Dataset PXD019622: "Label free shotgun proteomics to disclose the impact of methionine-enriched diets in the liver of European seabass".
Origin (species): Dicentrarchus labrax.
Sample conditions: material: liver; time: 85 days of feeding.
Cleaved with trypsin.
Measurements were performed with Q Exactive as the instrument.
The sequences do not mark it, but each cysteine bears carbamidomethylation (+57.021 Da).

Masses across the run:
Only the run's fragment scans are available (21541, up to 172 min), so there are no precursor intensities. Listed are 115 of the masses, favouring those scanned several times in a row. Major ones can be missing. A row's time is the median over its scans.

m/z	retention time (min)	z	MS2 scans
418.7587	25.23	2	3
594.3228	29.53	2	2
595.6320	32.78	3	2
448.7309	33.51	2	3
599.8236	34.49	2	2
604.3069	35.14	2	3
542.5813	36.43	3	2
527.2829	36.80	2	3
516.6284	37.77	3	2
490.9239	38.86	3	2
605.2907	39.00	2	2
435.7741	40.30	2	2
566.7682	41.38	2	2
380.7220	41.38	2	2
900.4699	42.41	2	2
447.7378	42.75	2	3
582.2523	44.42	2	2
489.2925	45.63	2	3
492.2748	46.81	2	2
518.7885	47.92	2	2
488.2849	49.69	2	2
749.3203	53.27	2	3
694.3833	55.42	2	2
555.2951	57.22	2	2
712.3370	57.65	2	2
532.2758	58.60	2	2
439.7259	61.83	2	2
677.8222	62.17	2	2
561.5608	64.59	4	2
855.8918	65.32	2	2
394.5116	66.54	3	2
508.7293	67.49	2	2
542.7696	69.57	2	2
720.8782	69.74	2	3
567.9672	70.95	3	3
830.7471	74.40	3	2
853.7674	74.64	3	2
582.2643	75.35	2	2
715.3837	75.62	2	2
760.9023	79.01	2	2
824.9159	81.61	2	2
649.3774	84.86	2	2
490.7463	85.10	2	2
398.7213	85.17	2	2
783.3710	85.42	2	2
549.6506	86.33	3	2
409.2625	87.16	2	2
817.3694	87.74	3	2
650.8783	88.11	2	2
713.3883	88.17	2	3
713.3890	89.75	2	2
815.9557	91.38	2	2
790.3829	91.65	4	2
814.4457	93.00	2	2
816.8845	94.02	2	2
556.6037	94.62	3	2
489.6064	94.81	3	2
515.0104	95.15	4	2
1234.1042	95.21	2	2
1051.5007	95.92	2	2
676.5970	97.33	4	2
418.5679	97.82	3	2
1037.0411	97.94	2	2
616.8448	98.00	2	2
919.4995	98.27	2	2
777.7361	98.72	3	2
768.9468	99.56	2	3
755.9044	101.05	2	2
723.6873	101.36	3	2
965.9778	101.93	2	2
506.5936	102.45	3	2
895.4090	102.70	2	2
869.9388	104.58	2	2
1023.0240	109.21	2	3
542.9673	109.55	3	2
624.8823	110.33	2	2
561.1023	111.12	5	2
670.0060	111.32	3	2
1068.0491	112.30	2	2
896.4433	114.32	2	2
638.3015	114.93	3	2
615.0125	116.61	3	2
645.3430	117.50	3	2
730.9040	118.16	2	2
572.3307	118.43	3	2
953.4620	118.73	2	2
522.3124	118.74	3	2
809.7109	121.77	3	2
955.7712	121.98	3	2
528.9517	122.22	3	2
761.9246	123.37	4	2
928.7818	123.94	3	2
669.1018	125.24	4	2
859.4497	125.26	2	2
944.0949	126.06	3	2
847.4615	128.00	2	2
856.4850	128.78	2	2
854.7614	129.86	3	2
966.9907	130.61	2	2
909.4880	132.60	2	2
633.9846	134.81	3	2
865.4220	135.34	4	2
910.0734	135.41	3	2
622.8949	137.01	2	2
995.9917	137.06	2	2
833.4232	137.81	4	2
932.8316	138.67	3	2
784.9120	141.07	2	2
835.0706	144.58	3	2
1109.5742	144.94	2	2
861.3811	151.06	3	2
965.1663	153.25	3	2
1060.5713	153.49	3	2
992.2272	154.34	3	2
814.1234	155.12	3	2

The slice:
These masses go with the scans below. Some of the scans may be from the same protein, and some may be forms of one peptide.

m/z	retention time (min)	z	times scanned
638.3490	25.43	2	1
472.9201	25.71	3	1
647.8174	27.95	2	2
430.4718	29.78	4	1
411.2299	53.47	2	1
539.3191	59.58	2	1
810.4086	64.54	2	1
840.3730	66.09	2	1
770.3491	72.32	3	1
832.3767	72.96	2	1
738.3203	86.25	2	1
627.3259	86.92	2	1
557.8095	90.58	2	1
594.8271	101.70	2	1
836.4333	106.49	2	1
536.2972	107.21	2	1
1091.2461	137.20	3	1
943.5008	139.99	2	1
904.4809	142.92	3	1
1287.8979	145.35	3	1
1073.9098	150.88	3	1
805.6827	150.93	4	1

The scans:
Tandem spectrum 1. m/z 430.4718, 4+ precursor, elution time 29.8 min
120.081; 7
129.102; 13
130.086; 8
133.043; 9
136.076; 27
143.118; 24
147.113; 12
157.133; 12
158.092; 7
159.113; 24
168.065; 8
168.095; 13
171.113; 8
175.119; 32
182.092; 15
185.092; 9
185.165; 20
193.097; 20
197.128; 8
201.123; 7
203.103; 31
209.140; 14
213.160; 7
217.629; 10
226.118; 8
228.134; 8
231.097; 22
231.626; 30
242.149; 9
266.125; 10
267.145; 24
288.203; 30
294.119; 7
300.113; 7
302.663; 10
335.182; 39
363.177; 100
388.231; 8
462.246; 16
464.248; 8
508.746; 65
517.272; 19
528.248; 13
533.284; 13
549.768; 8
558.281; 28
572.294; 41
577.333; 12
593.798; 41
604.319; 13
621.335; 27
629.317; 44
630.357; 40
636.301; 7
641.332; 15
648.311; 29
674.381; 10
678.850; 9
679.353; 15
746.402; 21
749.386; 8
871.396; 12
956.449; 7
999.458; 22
Ions assigned: 363.177 b4+, 508.746 y8++, 629.317 y11++, 572.294 y4+, 593.798 y10++, 335.182 a4+, 175.119 y1+, 231.626 b5++, 558.281 y9++, 143.118 internal VA-CO, 267.145 b6++, 999.458 y8-NH3+, 462.246 b5+, 182.092 b4++, 604.319 b7+, 533.284 b6+, 871.396 y6-NH3+, 266.125 internal GAH, 302.663 b7++, 242.149 internal VAA, 133.043 imm C(cam), 678.850 y12++, 171.113 internal VA, 226.118 b3+, 228.134 internal AVG, 549.768 y9-NH3++, 158.092 y1-NH3+
Top hit: PGAHVAAVGACRPNWR 0.90

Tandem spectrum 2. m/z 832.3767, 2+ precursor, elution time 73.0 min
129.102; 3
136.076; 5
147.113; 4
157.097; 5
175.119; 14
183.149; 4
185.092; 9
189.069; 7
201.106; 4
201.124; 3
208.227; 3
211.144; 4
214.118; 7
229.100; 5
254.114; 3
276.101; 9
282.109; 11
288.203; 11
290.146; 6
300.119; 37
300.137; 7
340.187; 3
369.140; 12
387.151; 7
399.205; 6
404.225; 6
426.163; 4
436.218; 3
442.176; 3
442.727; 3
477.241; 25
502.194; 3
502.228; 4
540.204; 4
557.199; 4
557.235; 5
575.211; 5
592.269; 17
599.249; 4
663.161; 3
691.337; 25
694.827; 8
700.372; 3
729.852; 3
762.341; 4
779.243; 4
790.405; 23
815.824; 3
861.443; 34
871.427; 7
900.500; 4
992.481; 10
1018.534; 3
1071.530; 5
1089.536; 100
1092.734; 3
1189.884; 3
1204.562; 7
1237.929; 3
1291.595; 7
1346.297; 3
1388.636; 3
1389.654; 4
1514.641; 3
Ions assigned: 1089.536 y10+, 300.119 internal PSD, 861.443 y8+, 477.241 y4+, 691.337 y6+, 790.405 y7+, 592.269 y5+, 175.119 y1+, 282.109 internal PSD-H2O, 992.481 y9+, 276.101 b3+, 185.092 internal SP, 694.827 y13++, 300.137 internal PMA, 1291.595 y12+, 387.151 internal SPSD, 1204.562 y11+, 189.069 b2+, 399.205 internal PMAV, 229.100 internal PM, 157.097 internal SP-CO, 575.211 b6+, 1071.530 y10-H2O+, 201.106 internal PM-CO, 599.249 internal PSDPMA, 557.199 b6-H2O+, 1388.636 y13+, 442.176 b5-H2O+
Top hit: MGSPSDPMAVVDSNTR 0.99

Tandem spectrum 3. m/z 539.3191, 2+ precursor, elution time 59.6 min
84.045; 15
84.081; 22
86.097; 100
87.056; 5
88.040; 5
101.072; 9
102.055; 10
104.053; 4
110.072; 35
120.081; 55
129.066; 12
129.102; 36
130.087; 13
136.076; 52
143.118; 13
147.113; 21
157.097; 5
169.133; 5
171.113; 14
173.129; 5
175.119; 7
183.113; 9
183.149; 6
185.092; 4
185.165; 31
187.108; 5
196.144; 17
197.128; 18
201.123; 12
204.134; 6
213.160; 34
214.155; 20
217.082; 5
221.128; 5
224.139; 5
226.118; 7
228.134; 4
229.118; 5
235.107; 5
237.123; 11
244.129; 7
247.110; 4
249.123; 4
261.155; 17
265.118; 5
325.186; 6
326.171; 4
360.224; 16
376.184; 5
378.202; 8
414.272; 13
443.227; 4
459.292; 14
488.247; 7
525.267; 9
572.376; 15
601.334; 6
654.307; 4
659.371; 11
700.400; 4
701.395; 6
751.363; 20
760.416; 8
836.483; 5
Ions assigned: 86.097 imm L/I, 136.076 imm Y, 129.102 y1-H2O+, 84.081 imm K-NH3, 147.113 y1+, 214.155 a2+, 261.155 y2+, 360.224 y3+, 84.045 imm Q-NH3, 572.376 y5+, 459.292 y4+, 130.087 y1-NH3+, 101.072 a1+, 378.202 internal ITY, 244.129 y2-NH3+, 488.247 b4-H2O+, 601.334 b5-H2O+, 325.186 b3-H2O+, 224.139 b2-H2O+, 87.056 imm N, 836.483 y7+, 326.171 b3-NH3+, 700.400 b6-H2O+
Top hit: QITYLVVNK 0.99

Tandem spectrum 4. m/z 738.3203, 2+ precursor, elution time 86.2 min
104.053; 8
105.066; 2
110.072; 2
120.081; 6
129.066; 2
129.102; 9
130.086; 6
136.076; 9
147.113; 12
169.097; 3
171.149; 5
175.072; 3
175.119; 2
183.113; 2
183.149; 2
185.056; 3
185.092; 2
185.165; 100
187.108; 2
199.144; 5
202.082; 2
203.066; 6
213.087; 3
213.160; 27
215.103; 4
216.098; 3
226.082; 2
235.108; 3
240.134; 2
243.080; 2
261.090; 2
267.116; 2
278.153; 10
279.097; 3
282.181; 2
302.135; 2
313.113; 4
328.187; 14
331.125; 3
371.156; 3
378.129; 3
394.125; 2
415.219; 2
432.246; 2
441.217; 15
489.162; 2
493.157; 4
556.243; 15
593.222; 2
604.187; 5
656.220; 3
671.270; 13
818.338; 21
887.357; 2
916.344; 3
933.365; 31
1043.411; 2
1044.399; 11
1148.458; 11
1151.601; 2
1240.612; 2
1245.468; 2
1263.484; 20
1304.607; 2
Ions assigned: 185.165 a2+, 933.365 y7+, 213.160 b2+, 818.338 y6+, 1263.484 y10+, 556.243 y4+, 441.217 y3+, 328.187 b3+, 671.270 y5+, 147.113 y1+, 1044.399 y8-NH3+, 1148.458 y9+, 278.153 y2+, 136.076 imm Y, 129.102 y1-H2O+, 104.053 imm M, 130.086 y1-NH3+, 203.066 internal DS, 120.081 imm F, 313.113 internal DSQ-H2O, 493.157 internal N(+0.98)FDD, 215.103 internal VD, 331.125 internal DSQ, 378.129 internal N(+0.98)FD, 185.056 internal DS-H2O, 175.072 internal DS-CO, 216.098 internal SQ, 916.344 y7-NH3+, 279.097 internal DY, 1245.468 y10-H2O+, 187.108 internal VD-CO, 394.125 internal DDY, 1043.411 y8-H2O+, 415.219 b4+, 302.135 internal VDS
Top hit: LVDSQN(+0.98)FDDYMK 0.99

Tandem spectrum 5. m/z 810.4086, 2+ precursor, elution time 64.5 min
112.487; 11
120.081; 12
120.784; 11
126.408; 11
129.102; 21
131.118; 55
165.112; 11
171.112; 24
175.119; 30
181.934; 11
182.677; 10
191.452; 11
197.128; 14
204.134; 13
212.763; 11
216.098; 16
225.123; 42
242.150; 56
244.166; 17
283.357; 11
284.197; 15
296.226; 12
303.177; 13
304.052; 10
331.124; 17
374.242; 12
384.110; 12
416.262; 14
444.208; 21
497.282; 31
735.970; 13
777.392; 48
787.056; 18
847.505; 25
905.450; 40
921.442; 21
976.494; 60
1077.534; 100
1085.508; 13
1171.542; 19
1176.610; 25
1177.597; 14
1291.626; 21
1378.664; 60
Ions assigned: 1077.534 y9+, 976.494 y8+, 1378.664 y12+, 242.150 b2+, 777.392 y6+, 225.123 b2-NH3+, 905.450 y7+, 175.119 y1+, 1176.610 y10+, 444.208 b4+, 1291.626 y11+, 331.124 internal QSD, 216.098 internal QS, 416.262 y3+, 303.177 y2+
Top hit: LQSDVTAQMTEIQR 0.99

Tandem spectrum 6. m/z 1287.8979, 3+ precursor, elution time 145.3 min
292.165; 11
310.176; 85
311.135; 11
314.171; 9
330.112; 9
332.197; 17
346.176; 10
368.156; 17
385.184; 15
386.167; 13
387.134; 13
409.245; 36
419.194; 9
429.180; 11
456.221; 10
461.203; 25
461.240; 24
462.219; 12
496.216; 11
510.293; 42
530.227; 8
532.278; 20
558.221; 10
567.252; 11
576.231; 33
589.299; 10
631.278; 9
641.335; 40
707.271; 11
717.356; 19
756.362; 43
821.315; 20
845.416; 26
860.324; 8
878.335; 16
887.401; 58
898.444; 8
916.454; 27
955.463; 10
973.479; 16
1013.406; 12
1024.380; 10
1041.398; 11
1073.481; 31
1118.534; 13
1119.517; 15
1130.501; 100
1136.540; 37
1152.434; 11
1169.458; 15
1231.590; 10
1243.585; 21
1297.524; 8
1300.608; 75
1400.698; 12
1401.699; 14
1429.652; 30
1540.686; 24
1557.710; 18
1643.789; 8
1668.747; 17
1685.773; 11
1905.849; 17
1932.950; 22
Ions assigned: 1130.501 y9+, 310.176 y2+, 1300.608 y11+, 887.401 y7+, 756.362 y6+, 510.293 y4+, 641.335 y5+, 1136.540 b11+, 409.245 y3+, 576.231 internal PFTDD, 1073.481 y8+, 1429.652 y12+, 916.454 b9+, 845.416 b8+, 461.203 internal PFTD, 461.240 b4+, 1540.686 y13-NH3+, 1243.585 y10+, 532.278 b5+, 717.356 b7+, 1557.710 y13+, 368.156 internal QQE-H2O, 1668.747 y14-NH3+, 1905.849 y16+, 332.197 b3+, 973.479 b10+, 1119.517 b11-NH3+, 385.184 internal AGQQ, 1118.534 b11-H2O+, 386.167 internal QQE, 707.271 internal PFTDDM, 1685.773 y14+, 292.165 y2-H2O+, 346.176 internal PFT, 589.299 b6+, 955.463 b10-H2O+, 314.171 internal IEA, 898.444 b9-H2O+
Top hit: AFIEAGQQAGYPFTDDMNGYQQEGLGWMDMTVYK 0.99

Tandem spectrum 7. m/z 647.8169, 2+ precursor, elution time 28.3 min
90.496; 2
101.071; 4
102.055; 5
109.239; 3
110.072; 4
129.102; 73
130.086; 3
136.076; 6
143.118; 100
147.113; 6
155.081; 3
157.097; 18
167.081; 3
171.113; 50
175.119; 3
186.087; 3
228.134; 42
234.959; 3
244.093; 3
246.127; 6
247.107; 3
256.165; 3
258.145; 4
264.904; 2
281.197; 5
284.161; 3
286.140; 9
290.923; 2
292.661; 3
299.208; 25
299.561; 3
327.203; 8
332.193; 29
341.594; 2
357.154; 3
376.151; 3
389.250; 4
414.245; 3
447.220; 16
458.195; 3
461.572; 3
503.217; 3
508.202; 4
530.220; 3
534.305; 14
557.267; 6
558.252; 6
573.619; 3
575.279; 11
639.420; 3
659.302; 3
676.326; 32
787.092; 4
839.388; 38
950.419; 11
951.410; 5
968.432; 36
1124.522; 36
Ions assigned: 143.118 a2+, 129.102 y1-H2O+, 171.113 b2+, 228.134 b3+, 839.388 y7+, 968.432 y8+, 1124.522 y10+, 676.326 y6+, 332.193 y3+, 299.208 a4+, 157.097 internal VG, 447.220 y4+, 575.279 y5+, 950.419 y8-H2O+, 286.140 internal GVE, 327.203 b4+, 147.113 y1+, 558.252 y5-NH3+, 136.076 imm Y, 951.410 y8-NH3+, 102.055 imm E, 258.145 y2-NH3+, 101.071 imm Q, 508.202 internal YTQN(+0.98), 244.093 internal QN(+0.98), 256.165 internal VGV, 186.087 internal GQ, 130.086 y1-NH3+, 659.302 y6-NH3+
Top hit: AVGVEYTQN(+0.98)GQK 0.99

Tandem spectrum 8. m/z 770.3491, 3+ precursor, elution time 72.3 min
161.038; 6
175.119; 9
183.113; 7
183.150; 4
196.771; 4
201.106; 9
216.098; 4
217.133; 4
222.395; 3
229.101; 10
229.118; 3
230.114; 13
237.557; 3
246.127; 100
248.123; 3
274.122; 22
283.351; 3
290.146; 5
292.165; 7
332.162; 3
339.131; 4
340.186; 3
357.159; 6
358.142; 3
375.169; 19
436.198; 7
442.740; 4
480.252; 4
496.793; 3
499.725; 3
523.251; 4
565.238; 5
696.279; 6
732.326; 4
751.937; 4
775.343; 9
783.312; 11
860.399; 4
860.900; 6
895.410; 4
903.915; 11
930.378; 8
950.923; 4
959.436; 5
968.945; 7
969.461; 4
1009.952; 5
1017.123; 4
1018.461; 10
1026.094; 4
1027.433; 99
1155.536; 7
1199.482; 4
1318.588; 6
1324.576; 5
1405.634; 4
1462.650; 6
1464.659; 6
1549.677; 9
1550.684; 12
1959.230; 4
Ions assigned: 246.127 a2+, 1027.433 y8+, 274.122 b2+, 375.169 b3+, 230.114 internal TQ, 1550.684 y13+ 13C, 783.312 y6+, 903.915 y16++, 1018.461 y18++, 1549.677 y13+, 175.119 y1+, 775.343 y13++, 930.378 y7+, 436.198 y3+, 1155.536 y9+, 292.165 internal YK, 1462.650 y12+, 860.900 y15++ 13C, 696.279 y5+, 1318.588 y10+, 357.159 b3-H2O+, 565.238 y4+, 1009.952 y18-NH3++, 959.436 y17-NH3++, 1405.634 y11+, 216.098 internal QS, 860.399 y15++, 332.162 internal PFS
Top hit: CLTQSGISGSYKPFSMETCR 0.99

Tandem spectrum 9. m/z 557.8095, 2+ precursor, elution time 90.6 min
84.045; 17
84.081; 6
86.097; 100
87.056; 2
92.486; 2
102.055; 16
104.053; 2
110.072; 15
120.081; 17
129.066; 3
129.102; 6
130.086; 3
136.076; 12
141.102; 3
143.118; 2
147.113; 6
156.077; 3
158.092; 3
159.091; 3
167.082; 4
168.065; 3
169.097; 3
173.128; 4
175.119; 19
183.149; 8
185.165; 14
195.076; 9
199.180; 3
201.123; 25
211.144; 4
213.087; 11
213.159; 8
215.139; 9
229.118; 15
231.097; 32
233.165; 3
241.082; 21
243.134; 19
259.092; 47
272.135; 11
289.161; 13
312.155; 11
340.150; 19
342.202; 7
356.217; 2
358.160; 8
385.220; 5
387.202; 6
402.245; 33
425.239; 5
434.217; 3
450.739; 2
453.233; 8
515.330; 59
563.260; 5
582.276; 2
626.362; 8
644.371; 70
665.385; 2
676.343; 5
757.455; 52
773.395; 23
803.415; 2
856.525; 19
Ions assigned: 86.097 imm L/I, 644.371 y5+, 515.330 y4+, 757.455 y6+, 259.092 b2+, 402.245 y3+, 231.097 a2+, 201.123 internal EV-CO, 241.082 b2-H2O+, 856.525 y7+, 243.134 internal LE, 340.150 b3-H2O+, 175.119 y1+, 84.045 imm E-H2O, 102.055 a1+, 229.118 internal EV, 185.165 internal VL-CO, 289.161 y2+, 272.135 y2-NH3+, 215.139 internal LE-CO, 358.160 b3+, 453.233 b4-H2O+, 213.159 internal VL, 626.362 y5-H2O+, 342.202 internal EVL, 385.220 y3-NH3+, 158.092 y1-NH3+, 87.056 imm N, 356.217 internal LEI, 582.276 b5-H2O+
Top hit: EEVLEILNR 0.99

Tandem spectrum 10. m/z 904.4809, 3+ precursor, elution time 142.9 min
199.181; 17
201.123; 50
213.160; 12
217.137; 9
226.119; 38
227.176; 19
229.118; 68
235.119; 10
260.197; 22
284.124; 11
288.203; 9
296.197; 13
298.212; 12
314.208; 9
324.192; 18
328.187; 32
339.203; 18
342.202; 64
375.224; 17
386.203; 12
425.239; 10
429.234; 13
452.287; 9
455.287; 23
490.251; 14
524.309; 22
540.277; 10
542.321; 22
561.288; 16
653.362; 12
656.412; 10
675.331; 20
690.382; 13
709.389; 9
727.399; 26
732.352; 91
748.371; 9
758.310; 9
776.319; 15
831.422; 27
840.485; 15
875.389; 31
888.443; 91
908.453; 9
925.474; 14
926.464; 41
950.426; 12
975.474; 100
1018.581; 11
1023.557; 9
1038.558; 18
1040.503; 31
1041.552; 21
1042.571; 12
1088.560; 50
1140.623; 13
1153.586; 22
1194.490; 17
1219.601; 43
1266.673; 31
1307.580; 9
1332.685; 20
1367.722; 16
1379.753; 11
Ions assigned: 975.474 y10+, 732.352 y7+, 888.443 y9+, 229.118 b2+, 342.202 b3+, 201.123 a2+, 1088.560 y11+, 1219.601 y12+, 226.119 internal PQ, 1266.673 b13+, 831.422 y8+, 727.399 b8+, 455.287 b4+, 260.197 y2+, 524.309 b5-H2O+, 542.321 b5+, 1041.552 b11+, 1332.685 y13+, 675.331 y6+, 227.176 internal IL, 324.192 b3-H2O+, 339.203 internal PQL, 375.224 y3+, 199.181 internal IL-CO, 561.288 y5+, 840.485 b9+, 490.251 y4+, 213.160 internal VI, 386.203 internal AINS, 1379.753 b14+, 709.389 b8-H2O+, 1023.557 b11-H2O+, 314.208 a3+, 452.287 internal PQLL
Top hit: EVILSGGAINSPQLLMLSGVGNADDLK 0.99

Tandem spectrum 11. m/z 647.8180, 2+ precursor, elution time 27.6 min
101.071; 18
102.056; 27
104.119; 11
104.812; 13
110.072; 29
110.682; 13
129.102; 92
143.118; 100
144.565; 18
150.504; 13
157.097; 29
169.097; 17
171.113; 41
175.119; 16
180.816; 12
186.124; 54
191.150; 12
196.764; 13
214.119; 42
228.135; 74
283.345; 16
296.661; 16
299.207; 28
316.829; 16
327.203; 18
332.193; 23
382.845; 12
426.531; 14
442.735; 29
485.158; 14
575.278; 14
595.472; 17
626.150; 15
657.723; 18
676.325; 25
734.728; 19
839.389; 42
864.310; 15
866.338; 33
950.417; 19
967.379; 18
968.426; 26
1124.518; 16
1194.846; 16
Same precursor as scan 7. Shared peaks include scan 7's b3+, b4+, y3+, y5+, y6+, y7+, y8+ and y10+.
Ions assigned: 143.118 a2+, 129.102 y1-H2O+, 228.135 b3+, 839.389 y7+, 171.113 b2+, 299.207 a4+, 102.056 imm E, 968.426 y8+, 676.325 y6+, 332.193 y3+, 950.417 y8-H2O+, 101.071 imm Q, 327.203 b4+, 1124.518 y10+, 575.278 y5+
Top hit: AVGVEYTQN(+0.98)GQK 0.95

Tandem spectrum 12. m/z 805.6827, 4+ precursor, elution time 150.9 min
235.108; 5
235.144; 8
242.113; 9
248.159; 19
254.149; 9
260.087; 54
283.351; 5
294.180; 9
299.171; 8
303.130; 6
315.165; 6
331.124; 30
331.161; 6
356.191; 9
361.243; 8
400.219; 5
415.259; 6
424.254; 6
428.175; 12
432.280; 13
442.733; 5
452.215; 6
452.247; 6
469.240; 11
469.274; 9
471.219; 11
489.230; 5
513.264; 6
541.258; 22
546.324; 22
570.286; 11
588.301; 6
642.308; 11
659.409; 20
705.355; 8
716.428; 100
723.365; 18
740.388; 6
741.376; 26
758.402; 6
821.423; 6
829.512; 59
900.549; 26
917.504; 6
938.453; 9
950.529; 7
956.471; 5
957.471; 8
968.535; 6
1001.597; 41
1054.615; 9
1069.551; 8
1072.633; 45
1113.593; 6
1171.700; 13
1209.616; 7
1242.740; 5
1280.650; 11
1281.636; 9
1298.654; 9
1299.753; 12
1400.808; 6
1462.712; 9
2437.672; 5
Ions assigned: 716.428 y7+, 829.512 y8+, 260.087 b3+, 1072.633 y11+, 1001.597 y10+, 331.124 b4+, 900.549 y9+, 741.376 b8+, 541.258 b6+, 546.324 y5+, 659.409 y6+, 248.159 y2+, 723.365 b8-H2O+, 1171.700 y12+, 432.280 y4+, 1299.753 y14+, 428.175 b5+, 642.308 b7+, 1280.650 b14-H2O+, 1298.654 b14+, 1054.615 y11-H2O+, 1281.636 b14-NH3+, 356.191 internal GLNA, 938.453 b10-H2O+, 1069.551 b11+, 361.243 y3+, 299.171 internal QLG, 1209.616 b13-H2O+, 303.130 a4+, 1400.808 y15+, 415.259 y8++, 331.161 internal ATTG, 315.165 internal VSQ, 513.264 a6+, 235.108 internal AY, 1242.740 y13+, 956.471 b10+, 400.219 internal QLGT
Top hit: SGDAPITVSQLGTAYVSATTGAVATALGLNALTK 0.99

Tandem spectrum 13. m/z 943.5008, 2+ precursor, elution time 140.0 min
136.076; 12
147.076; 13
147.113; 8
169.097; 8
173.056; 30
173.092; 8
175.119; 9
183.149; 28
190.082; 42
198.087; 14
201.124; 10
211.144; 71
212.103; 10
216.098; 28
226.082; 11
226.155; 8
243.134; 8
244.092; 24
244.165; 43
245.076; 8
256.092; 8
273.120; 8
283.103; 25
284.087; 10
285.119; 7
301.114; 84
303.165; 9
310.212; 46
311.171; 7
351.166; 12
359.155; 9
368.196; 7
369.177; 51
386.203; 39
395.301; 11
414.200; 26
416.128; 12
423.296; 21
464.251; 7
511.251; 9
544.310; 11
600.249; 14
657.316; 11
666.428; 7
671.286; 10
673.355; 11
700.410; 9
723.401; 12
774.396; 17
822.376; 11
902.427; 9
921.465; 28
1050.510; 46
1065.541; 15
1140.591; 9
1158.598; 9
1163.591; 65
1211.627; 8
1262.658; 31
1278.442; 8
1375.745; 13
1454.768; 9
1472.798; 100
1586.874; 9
Ions assigned: none made
Top hit: no reliable match

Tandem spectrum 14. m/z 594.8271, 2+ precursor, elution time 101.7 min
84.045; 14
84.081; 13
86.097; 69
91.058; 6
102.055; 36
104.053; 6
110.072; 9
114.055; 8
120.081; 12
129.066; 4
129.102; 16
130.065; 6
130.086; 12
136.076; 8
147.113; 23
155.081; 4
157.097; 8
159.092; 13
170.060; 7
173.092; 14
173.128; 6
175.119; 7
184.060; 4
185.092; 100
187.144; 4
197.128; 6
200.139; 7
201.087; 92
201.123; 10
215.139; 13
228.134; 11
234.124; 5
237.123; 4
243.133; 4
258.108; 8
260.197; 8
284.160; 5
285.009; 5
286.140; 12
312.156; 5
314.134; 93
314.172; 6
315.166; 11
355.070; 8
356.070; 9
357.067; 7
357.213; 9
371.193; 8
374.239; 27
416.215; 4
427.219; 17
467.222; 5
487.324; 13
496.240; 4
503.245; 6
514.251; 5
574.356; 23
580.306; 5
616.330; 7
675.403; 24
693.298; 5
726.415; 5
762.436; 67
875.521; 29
Ions assigned: 185.092 b2+, 314.134 b3+, 201.087 internal AE, 86.097 imm L/I, 762.436 y7+, 102.055 imm E, 875.521 y8+, 374.239 y3+, 675.403 y6+, 574.356 y5+, 147.113 y1+, 427.219 b4+, 129.102 y1-H2O+, 173.092 internal AE-CO, 84.045 imm E-H2O, 84.081 imm K-NH3, 215.139 internal EL-CO, 487.324 y4+, 130.086 y1-NH3+, 286.140 a3+, 315.166 internal SIN, 228.134 internal IN, 201.123 internal LS, 357.213 y3-NH3+, 157.097 a2+, 260.197 y2+, 114.055 b1+, 200.139 internal IN-CO, 173.128 internal LS-CO, 314.172 internal AEL, 514.251 b5+, 243.133 internal EL, 416.215 internal TSIN, 496.240 b5-H2O+
Top hit: (+42.01)-AAELSTSINIK 0.99

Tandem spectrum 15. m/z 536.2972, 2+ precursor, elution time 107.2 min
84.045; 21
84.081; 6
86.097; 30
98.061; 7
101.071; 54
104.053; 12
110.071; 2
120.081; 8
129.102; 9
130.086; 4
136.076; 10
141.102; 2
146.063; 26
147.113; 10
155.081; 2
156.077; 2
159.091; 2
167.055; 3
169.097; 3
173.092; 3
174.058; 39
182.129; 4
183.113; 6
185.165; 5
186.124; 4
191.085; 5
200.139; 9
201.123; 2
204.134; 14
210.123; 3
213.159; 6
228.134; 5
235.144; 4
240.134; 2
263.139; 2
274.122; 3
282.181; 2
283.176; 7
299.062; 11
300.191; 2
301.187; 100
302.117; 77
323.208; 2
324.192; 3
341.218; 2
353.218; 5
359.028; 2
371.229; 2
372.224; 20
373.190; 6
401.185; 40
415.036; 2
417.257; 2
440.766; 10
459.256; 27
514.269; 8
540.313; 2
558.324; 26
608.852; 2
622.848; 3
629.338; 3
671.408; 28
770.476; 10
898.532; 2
Ions assigned: 301.187 y3+, 302.117 b2+, 101.071 imm Q, 401.185 b3+, 174.058 b1+, 86.097 imm L/I, 671.408 y7+, 459.256 y5+, 558.324 y6+, 146.063 a1+, 84.045 imm Q-NH3, 372.224 y4+, 204.134 y2+, 104.053 imm M, 147.113 y1+, 440.766 y9-H2O++, 770.476 y8+, 200.139 internal QV-CO, 129.102 y1-H2O+, 514.269 b4+, 283.176 y3-H2O+, 84.081 imm K-NH3, 373.190 a3+, 213.159 internal VL, 228.134 internal QV, 185.165 internal VL-CO, 130.086 y1-NH3+, 186.124 y2-H2O+, 274.122 a2+, 169.097 internal AP, 300.191 internal LVS, 155.081 internal PG, 282.181 internal LVS-H2O, 371.229 internal LVSA, 141.102 internal AP-CO, 898.532 y9+, 341.218 internal QVL, 540.313 y6-H2O+
Top hit: (+42.01)-MQVLVSAPGK 0.99

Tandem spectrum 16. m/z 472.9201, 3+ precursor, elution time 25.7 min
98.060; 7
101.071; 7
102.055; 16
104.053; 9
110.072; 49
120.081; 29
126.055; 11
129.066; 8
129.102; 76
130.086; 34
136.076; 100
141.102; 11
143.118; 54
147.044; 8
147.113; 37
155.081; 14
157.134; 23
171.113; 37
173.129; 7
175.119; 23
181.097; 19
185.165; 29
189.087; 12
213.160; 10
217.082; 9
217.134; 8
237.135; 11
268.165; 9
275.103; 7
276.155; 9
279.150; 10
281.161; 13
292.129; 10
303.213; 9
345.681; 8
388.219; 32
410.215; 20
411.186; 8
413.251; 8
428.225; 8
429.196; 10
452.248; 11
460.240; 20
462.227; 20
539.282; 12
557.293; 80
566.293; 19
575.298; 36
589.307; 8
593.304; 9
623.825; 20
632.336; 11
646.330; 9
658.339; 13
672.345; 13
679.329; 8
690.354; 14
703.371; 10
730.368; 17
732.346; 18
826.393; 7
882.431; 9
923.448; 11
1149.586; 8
Ions assigned: 557.293 y5+, 129.102 y1-H2O+, 143.118 a2+, 110.072 imm H, 147.113 y1+, 171.113 b2+, 575.298 y11++, 130.086 y1-NH3+, 623.825 y12++, 460.240 y4+, 566.293 y11-H2O++, 102.055 imm E, 658.339 y6+, 539.282 y5-H2O+, 452.248 internal PPGLS, 279.150 y5++, 593.304 internal PGLSHT, 882.431 y8+, 276.155 y2+, 268.165 b3+, 1149.586 y11+, 411.186 internal PPSE, 589.307 internal PPGLSH
Top hit: VAPPGLSHTPPSEK 0.99

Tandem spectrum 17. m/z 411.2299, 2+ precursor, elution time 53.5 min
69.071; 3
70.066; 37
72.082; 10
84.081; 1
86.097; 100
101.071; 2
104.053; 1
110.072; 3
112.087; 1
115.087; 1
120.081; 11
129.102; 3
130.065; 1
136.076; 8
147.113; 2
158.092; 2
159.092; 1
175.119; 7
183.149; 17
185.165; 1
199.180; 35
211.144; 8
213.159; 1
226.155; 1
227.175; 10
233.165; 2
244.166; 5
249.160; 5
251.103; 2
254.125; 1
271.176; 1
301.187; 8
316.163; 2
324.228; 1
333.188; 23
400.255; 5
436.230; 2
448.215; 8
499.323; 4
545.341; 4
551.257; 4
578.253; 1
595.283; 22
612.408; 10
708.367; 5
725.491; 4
Ions assigned: 86.097 imm L/I, 199.180 a2+, 333.188 y3+, 595.283 y5+, 120.081 imm F, 227.175 b2+, 448.215 y4+, 175.119 y1+, 708.367 y6+, 158.092 y1-NH3+, 316.163 y3-NH3+, 112.087 imm R-NH3, 578.253 y5-NH3+
Top hit: ILFDGTR 0.99

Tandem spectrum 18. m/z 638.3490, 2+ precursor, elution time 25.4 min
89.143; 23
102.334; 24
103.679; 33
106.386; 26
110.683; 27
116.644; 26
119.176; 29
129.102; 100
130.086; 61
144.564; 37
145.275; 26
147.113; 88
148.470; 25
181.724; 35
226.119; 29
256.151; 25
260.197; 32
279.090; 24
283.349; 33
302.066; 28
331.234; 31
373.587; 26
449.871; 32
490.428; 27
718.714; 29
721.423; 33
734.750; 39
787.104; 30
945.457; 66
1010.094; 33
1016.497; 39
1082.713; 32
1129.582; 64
Ions assigned: none made
Top hit: none found

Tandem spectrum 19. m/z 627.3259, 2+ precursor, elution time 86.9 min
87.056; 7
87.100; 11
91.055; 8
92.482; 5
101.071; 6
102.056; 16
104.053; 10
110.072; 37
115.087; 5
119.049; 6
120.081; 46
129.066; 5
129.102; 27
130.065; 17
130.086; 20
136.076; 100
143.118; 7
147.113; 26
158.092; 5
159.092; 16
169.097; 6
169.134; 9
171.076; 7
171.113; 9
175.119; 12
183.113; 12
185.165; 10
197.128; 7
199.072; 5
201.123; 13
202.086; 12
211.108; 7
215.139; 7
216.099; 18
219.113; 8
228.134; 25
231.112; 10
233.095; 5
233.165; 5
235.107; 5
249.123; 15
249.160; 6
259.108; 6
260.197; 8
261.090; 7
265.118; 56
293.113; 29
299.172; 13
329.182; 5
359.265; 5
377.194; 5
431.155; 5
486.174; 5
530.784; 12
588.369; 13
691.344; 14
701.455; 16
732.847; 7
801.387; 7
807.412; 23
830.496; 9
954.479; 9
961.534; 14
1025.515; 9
Ions assigned: 136.076 imm Y, 265.118 a2+, 293.113 b2+, 129.102 y1-H2O+, 147.113 y1+, 130.086 y1-NH3+, 701.455 y6+, 102.056 imm E, 961.534 y8+, 588.369 y5+, 104.053 imm M, 830.496 y7+, 260.197 y2+, 101.071 imm Q, 359.265 y3+, 329.182 internal TQV
Top hit: YEMEITQVIK 0.99

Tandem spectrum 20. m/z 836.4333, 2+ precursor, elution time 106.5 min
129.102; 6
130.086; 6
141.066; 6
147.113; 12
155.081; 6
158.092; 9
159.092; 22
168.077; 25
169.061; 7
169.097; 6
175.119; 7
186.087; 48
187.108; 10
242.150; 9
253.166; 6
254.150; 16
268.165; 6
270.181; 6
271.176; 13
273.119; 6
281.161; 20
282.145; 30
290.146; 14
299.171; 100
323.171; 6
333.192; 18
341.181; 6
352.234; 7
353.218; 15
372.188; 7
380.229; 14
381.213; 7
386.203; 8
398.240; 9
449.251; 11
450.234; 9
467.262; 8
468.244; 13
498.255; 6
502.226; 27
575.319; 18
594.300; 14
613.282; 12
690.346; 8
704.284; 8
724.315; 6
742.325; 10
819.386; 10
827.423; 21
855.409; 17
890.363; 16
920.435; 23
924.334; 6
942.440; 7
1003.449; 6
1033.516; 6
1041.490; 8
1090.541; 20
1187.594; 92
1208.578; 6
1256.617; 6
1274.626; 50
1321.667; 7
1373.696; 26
Ions assigned: 299.171 b3+, 1187.594 y10+, 1274.626 y11+, 186.087 b2+, 282.145 b3-NH3+, 1373.696 y12+, 168.077 b2-H2O+, 920.435 y7+, 159.092 imm W, 827.423 prec-H2O++, 281.161 b3-H2O+, 1090.541 y9+, 333.192 y2+, 575.319 y4+, 594.300 y10++, 380.229 b4-H2O+, 271.176 a3+, 468.244 b5-NH3+, 613.282 internal PGLTED, 147.113 y1+, 187.108 internal VS, 819.386 y6+, 398.240 b4+, 158.092 a2+, 467.262 b5-H2O+, 690.346 y5+, 1321.667 b13-H2O+, 381.213 b4-NH3+, 169.061 b2-NH3+, 498.255 internal PGLTE, 1256.617 y11-H2O+, 169.097 internal VS-H2O, 341.181 internal VSPG, 155.081 internal PG, 130.086 y1-NH3+, 270.181 internal GIV, 129.102 y1-H2O+, 1208.578 b12-H2O+, 1033.516 y8+, 268.165 internal PGL
Top hit: QGIVSPGLTEDELWK 0.99
Probably co-isolated: LQEVPHEGPMCDLLWSDPDDR, 3+, precursor 837.04. Ions: 175.119 y1+, 242.150 b2+, 290.146 y2+, 502.226 y4+, 704.284 y6+, 890.363 y7+, 1003.449 y8+

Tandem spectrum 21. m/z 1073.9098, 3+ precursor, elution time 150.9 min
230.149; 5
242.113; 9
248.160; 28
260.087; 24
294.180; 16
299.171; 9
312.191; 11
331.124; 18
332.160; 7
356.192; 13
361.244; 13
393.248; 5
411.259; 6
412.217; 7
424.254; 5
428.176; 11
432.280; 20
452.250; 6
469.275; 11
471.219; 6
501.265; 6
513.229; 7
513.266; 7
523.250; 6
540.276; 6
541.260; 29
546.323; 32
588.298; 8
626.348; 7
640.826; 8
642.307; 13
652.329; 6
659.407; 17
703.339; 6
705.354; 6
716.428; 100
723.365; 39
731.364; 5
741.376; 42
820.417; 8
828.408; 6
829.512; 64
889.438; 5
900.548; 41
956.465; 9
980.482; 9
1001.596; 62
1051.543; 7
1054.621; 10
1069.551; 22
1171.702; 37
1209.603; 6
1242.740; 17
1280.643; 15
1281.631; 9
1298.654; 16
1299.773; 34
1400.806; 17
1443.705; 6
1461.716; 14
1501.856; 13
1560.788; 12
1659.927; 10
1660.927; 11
Same neutral mass as scan 12, in a different charge state and at about the same time. Shared peaks include that scan's y6+, y7+, y8+, y9+, y10+, y12+, y13+ and y15+.
Ions assigned: 716.428 y7+, 829.512 y8+, 1001.596 y10+, 741.376 b8+, 900.548 y9+, 723.365 b8-H2O+, 1171.702 y12+, 546.323 y5+, 541.260 b6+, 248.160 y2+, 260.087 b3+, 1069.551 b11+, 432.280 y4+, 331.124 b4+, 659.407 y6+, 1242.740 y13+, 1400.806 y15+, 1298.654 b14+, 294.180 internal PIT-H2O, 1280.643 b14-H2O+, 1461.716 b15+, 356.192 internal GLNA, 361.244 y3+, 642.307 b7+, 1501.856 y16+, 1560.788 b16+, 428.176 b5+, 1660.927 y18+ 13C, 312.191 internal PIT, 1054.621 y11-H2O+, 1659.927 y18+, 1281.631 b14-NH3+, 956.465 b10+, 299.171 internal QLG, 513.266 a6+, 626.348 internal PITVSQ, 1051.543 b11-H2O+, 1443.705 b15-H2O+, 828.408 b9+, 411.259 internal PITV, 1209.603 b13-H2O+, 523.250 b6-H2O+, 230.149 y2-H2O+
Top hit: SGDAPITVSQLGTAYVSATTGAVATALGLNALTK 0.99

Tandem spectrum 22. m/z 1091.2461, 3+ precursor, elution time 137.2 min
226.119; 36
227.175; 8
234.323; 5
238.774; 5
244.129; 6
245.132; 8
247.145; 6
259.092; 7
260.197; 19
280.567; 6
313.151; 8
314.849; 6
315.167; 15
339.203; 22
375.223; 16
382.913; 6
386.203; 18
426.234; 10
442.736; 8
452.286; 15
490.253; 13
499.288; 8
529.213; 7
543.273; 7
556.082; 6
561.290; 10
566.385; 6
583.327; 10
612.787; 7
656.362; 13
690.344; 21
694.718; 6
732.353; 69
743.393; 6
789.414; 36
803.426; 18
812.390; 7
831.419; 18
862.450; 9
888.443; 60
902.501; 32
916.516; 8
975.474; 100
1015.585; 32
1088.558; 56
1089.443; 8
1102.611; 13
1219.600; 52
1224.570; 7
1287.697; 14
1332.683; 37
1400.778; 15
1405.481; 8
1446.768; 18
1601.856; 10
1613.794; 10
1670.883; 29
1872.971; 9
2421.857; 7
Compared with scan 10, this peptide measures about 560.30 Da heavier. Shared peaks include that scan's y5+, y7+, y8+, y9+, y10+, y11+, y12+ and y13+. Shifted by that mass: scan 10's b2+ to 789.414 (b7+ here), b3+ to 902.501 (b8+ here), b4+ to 1015.585 (b9+ here), b5+ to 1102.611 (b10+ here), b8+ to 1287.697 (b13+ here).
Ions assigned: 975.474 y10+, 732.353 y7+, 888.443 y9+, 1088.558 y11+, 1219.600 y12+, 1332.683 y13+, 789.414 b7+, 226.119 internal PQ, 902.501 b8+, 1015.585 b9+, 1670.883 y16+, 339.203 internal PQL, 690.344 b6+, 260.197 y2+, 386.203 b7-H2O++, 831.419 y8+, 375.223 y3+, 315.167 internal ADK, 452.286 internal PQLL, 1400.778 b14+, 1287.697 b13+, 490.253 y4+, 1102.611 b10+, 583.327 internal PQLLM, 561.290 y5+, 1601.856 b16+, 426.234 internal SPQL, 245.132 internal LM, 227.175 internal IL, 313.151 internal SPQ, 499.288 b9-H2O++, 543.273 y5-H2O+, 247.145 b2+, 244.129 internal DK
Top hit: VFADKEVILSGGAINSPQLLMLSGVGNADDLK 0.99

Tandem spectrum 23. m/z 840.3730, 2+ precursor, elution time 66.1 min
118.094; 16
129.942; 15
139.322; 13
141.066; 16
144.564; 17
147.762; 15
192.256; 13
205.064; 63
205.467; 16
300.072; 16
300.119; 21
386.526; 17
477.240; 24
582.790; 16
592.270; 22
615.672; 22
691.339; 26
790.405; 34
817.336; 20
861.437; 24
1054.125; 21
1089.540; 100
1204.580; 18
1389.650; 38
Compared with scan 2, this peptide measures about 15.99 Da heavier. The peaks in common include that scan's y4+, y5+, y6+, y7+, y8+, y10+ and y11+. Shifted by that mass: scan 2's b2+ to 205.064.
Ions assigned: 1089.540 y10+, 205.064 b2+, 790.405 y7+, 691.339 y6+, 477.240 y4+, 861.437 y8+, 592.270 y5+, 300.119 internal PSD, 1204.580 y11+, 141.066 b2-CH4SO+
Top hit: M(+15.99)GSPSDPMAVVDSNTR 0.99

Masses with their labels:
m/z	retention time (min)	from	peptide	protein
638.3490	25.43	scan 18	unlabelled	-
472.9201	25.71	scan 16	VAPPGLSHTPPSEK	Sodium/potassium-transporting ATPase subunit beta (A0A8P4KIY0)
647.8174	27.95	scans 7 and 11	AVGVEYTQN(+0.98)GQK	chdh
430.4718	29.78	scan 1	PGAHVAAVGACRPNWR	-
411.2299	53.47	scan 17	ILFDGTR	chdh
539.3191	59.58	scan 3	QITYLVVNK	Complement component c3b, tandem duplicate 1 (A0A8C4GSL5)
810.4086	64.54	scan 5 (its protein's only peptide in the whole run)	LQSDVTAQMTEIQR	golm2 (rests on one peptide)
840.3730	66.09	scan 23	M(+15.99)GSPSDPMAVVDSNTR	chdh
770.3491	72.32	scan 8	CLTQSGISGSYKPFSMETCR	sri
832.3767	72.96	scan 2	MGSPSDPMAVVDSNTR	chdh
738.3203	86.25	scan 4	LVDSQN(+0.98)FDDYMK	fabp7a
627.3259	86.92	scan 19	YEMEITQVIK	Complement component c3b, tandem duplicate 1 (A0A8C4GSL5)
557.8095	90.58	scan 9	EEVLEILNR	mvk
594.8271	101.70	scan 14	(+42.01)-AAELSTSINIK	sfxn1
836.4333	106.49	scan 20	QGIVSPGLTEDELWK	sfxn1
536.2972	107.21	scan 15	(+42.01)-MQVLVSAPGK	mvk
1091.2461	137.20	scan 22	VFADKEVILSGGAINSPQLLMLSGVGNADDLK	chdh
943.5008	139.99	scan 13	unlabelled	-
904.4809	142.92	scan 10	EVILSGGAINSPQLLMLSGVGNADDLK	chdh
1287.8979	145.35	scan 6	AFIEAGQQAGYPFTDDMNGYQQEGLGWMDMTVYK	chdh
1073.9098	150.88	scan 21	SGDAPITVSQLGTAYVSATTGAVATALGLNALTK	sfxn1
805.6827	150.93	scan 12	SGDAPITVSQLGTAYVSATTGAVATALGLNALTK	sfxn1

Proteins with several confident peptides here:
- Scans 2, 6, 7, 10, 11, 17, 22 and 23: 6 peptides of Choline dehydrogenase (chdh, A0A8P4KQV1). These scans cover residues 231-264, 295-313, 316-347 and 548-563 of its 624 residues.
- Scans 3 and 19: 2 peptides of Complement component c3b, tandem duplicate 1 (LOC127354096, A0A8C4GSL5). These scans cover residues 515-523 and 1677-1686 of its 1784 residues.
- Scans 9 and 15: 2 peptides of Mevalonate kinase (mvk, A0A8C4IFH7). These scans cover residues 1-10 and 385-393 of its 394 residues.
- Scans 12, 14, 20 and 21: 3 peptides of Sidoreflexin (sfxn1, A0A8C4H7X4). These scans cover residues 37-47, 91-105 and 172-205 of its 357 residues.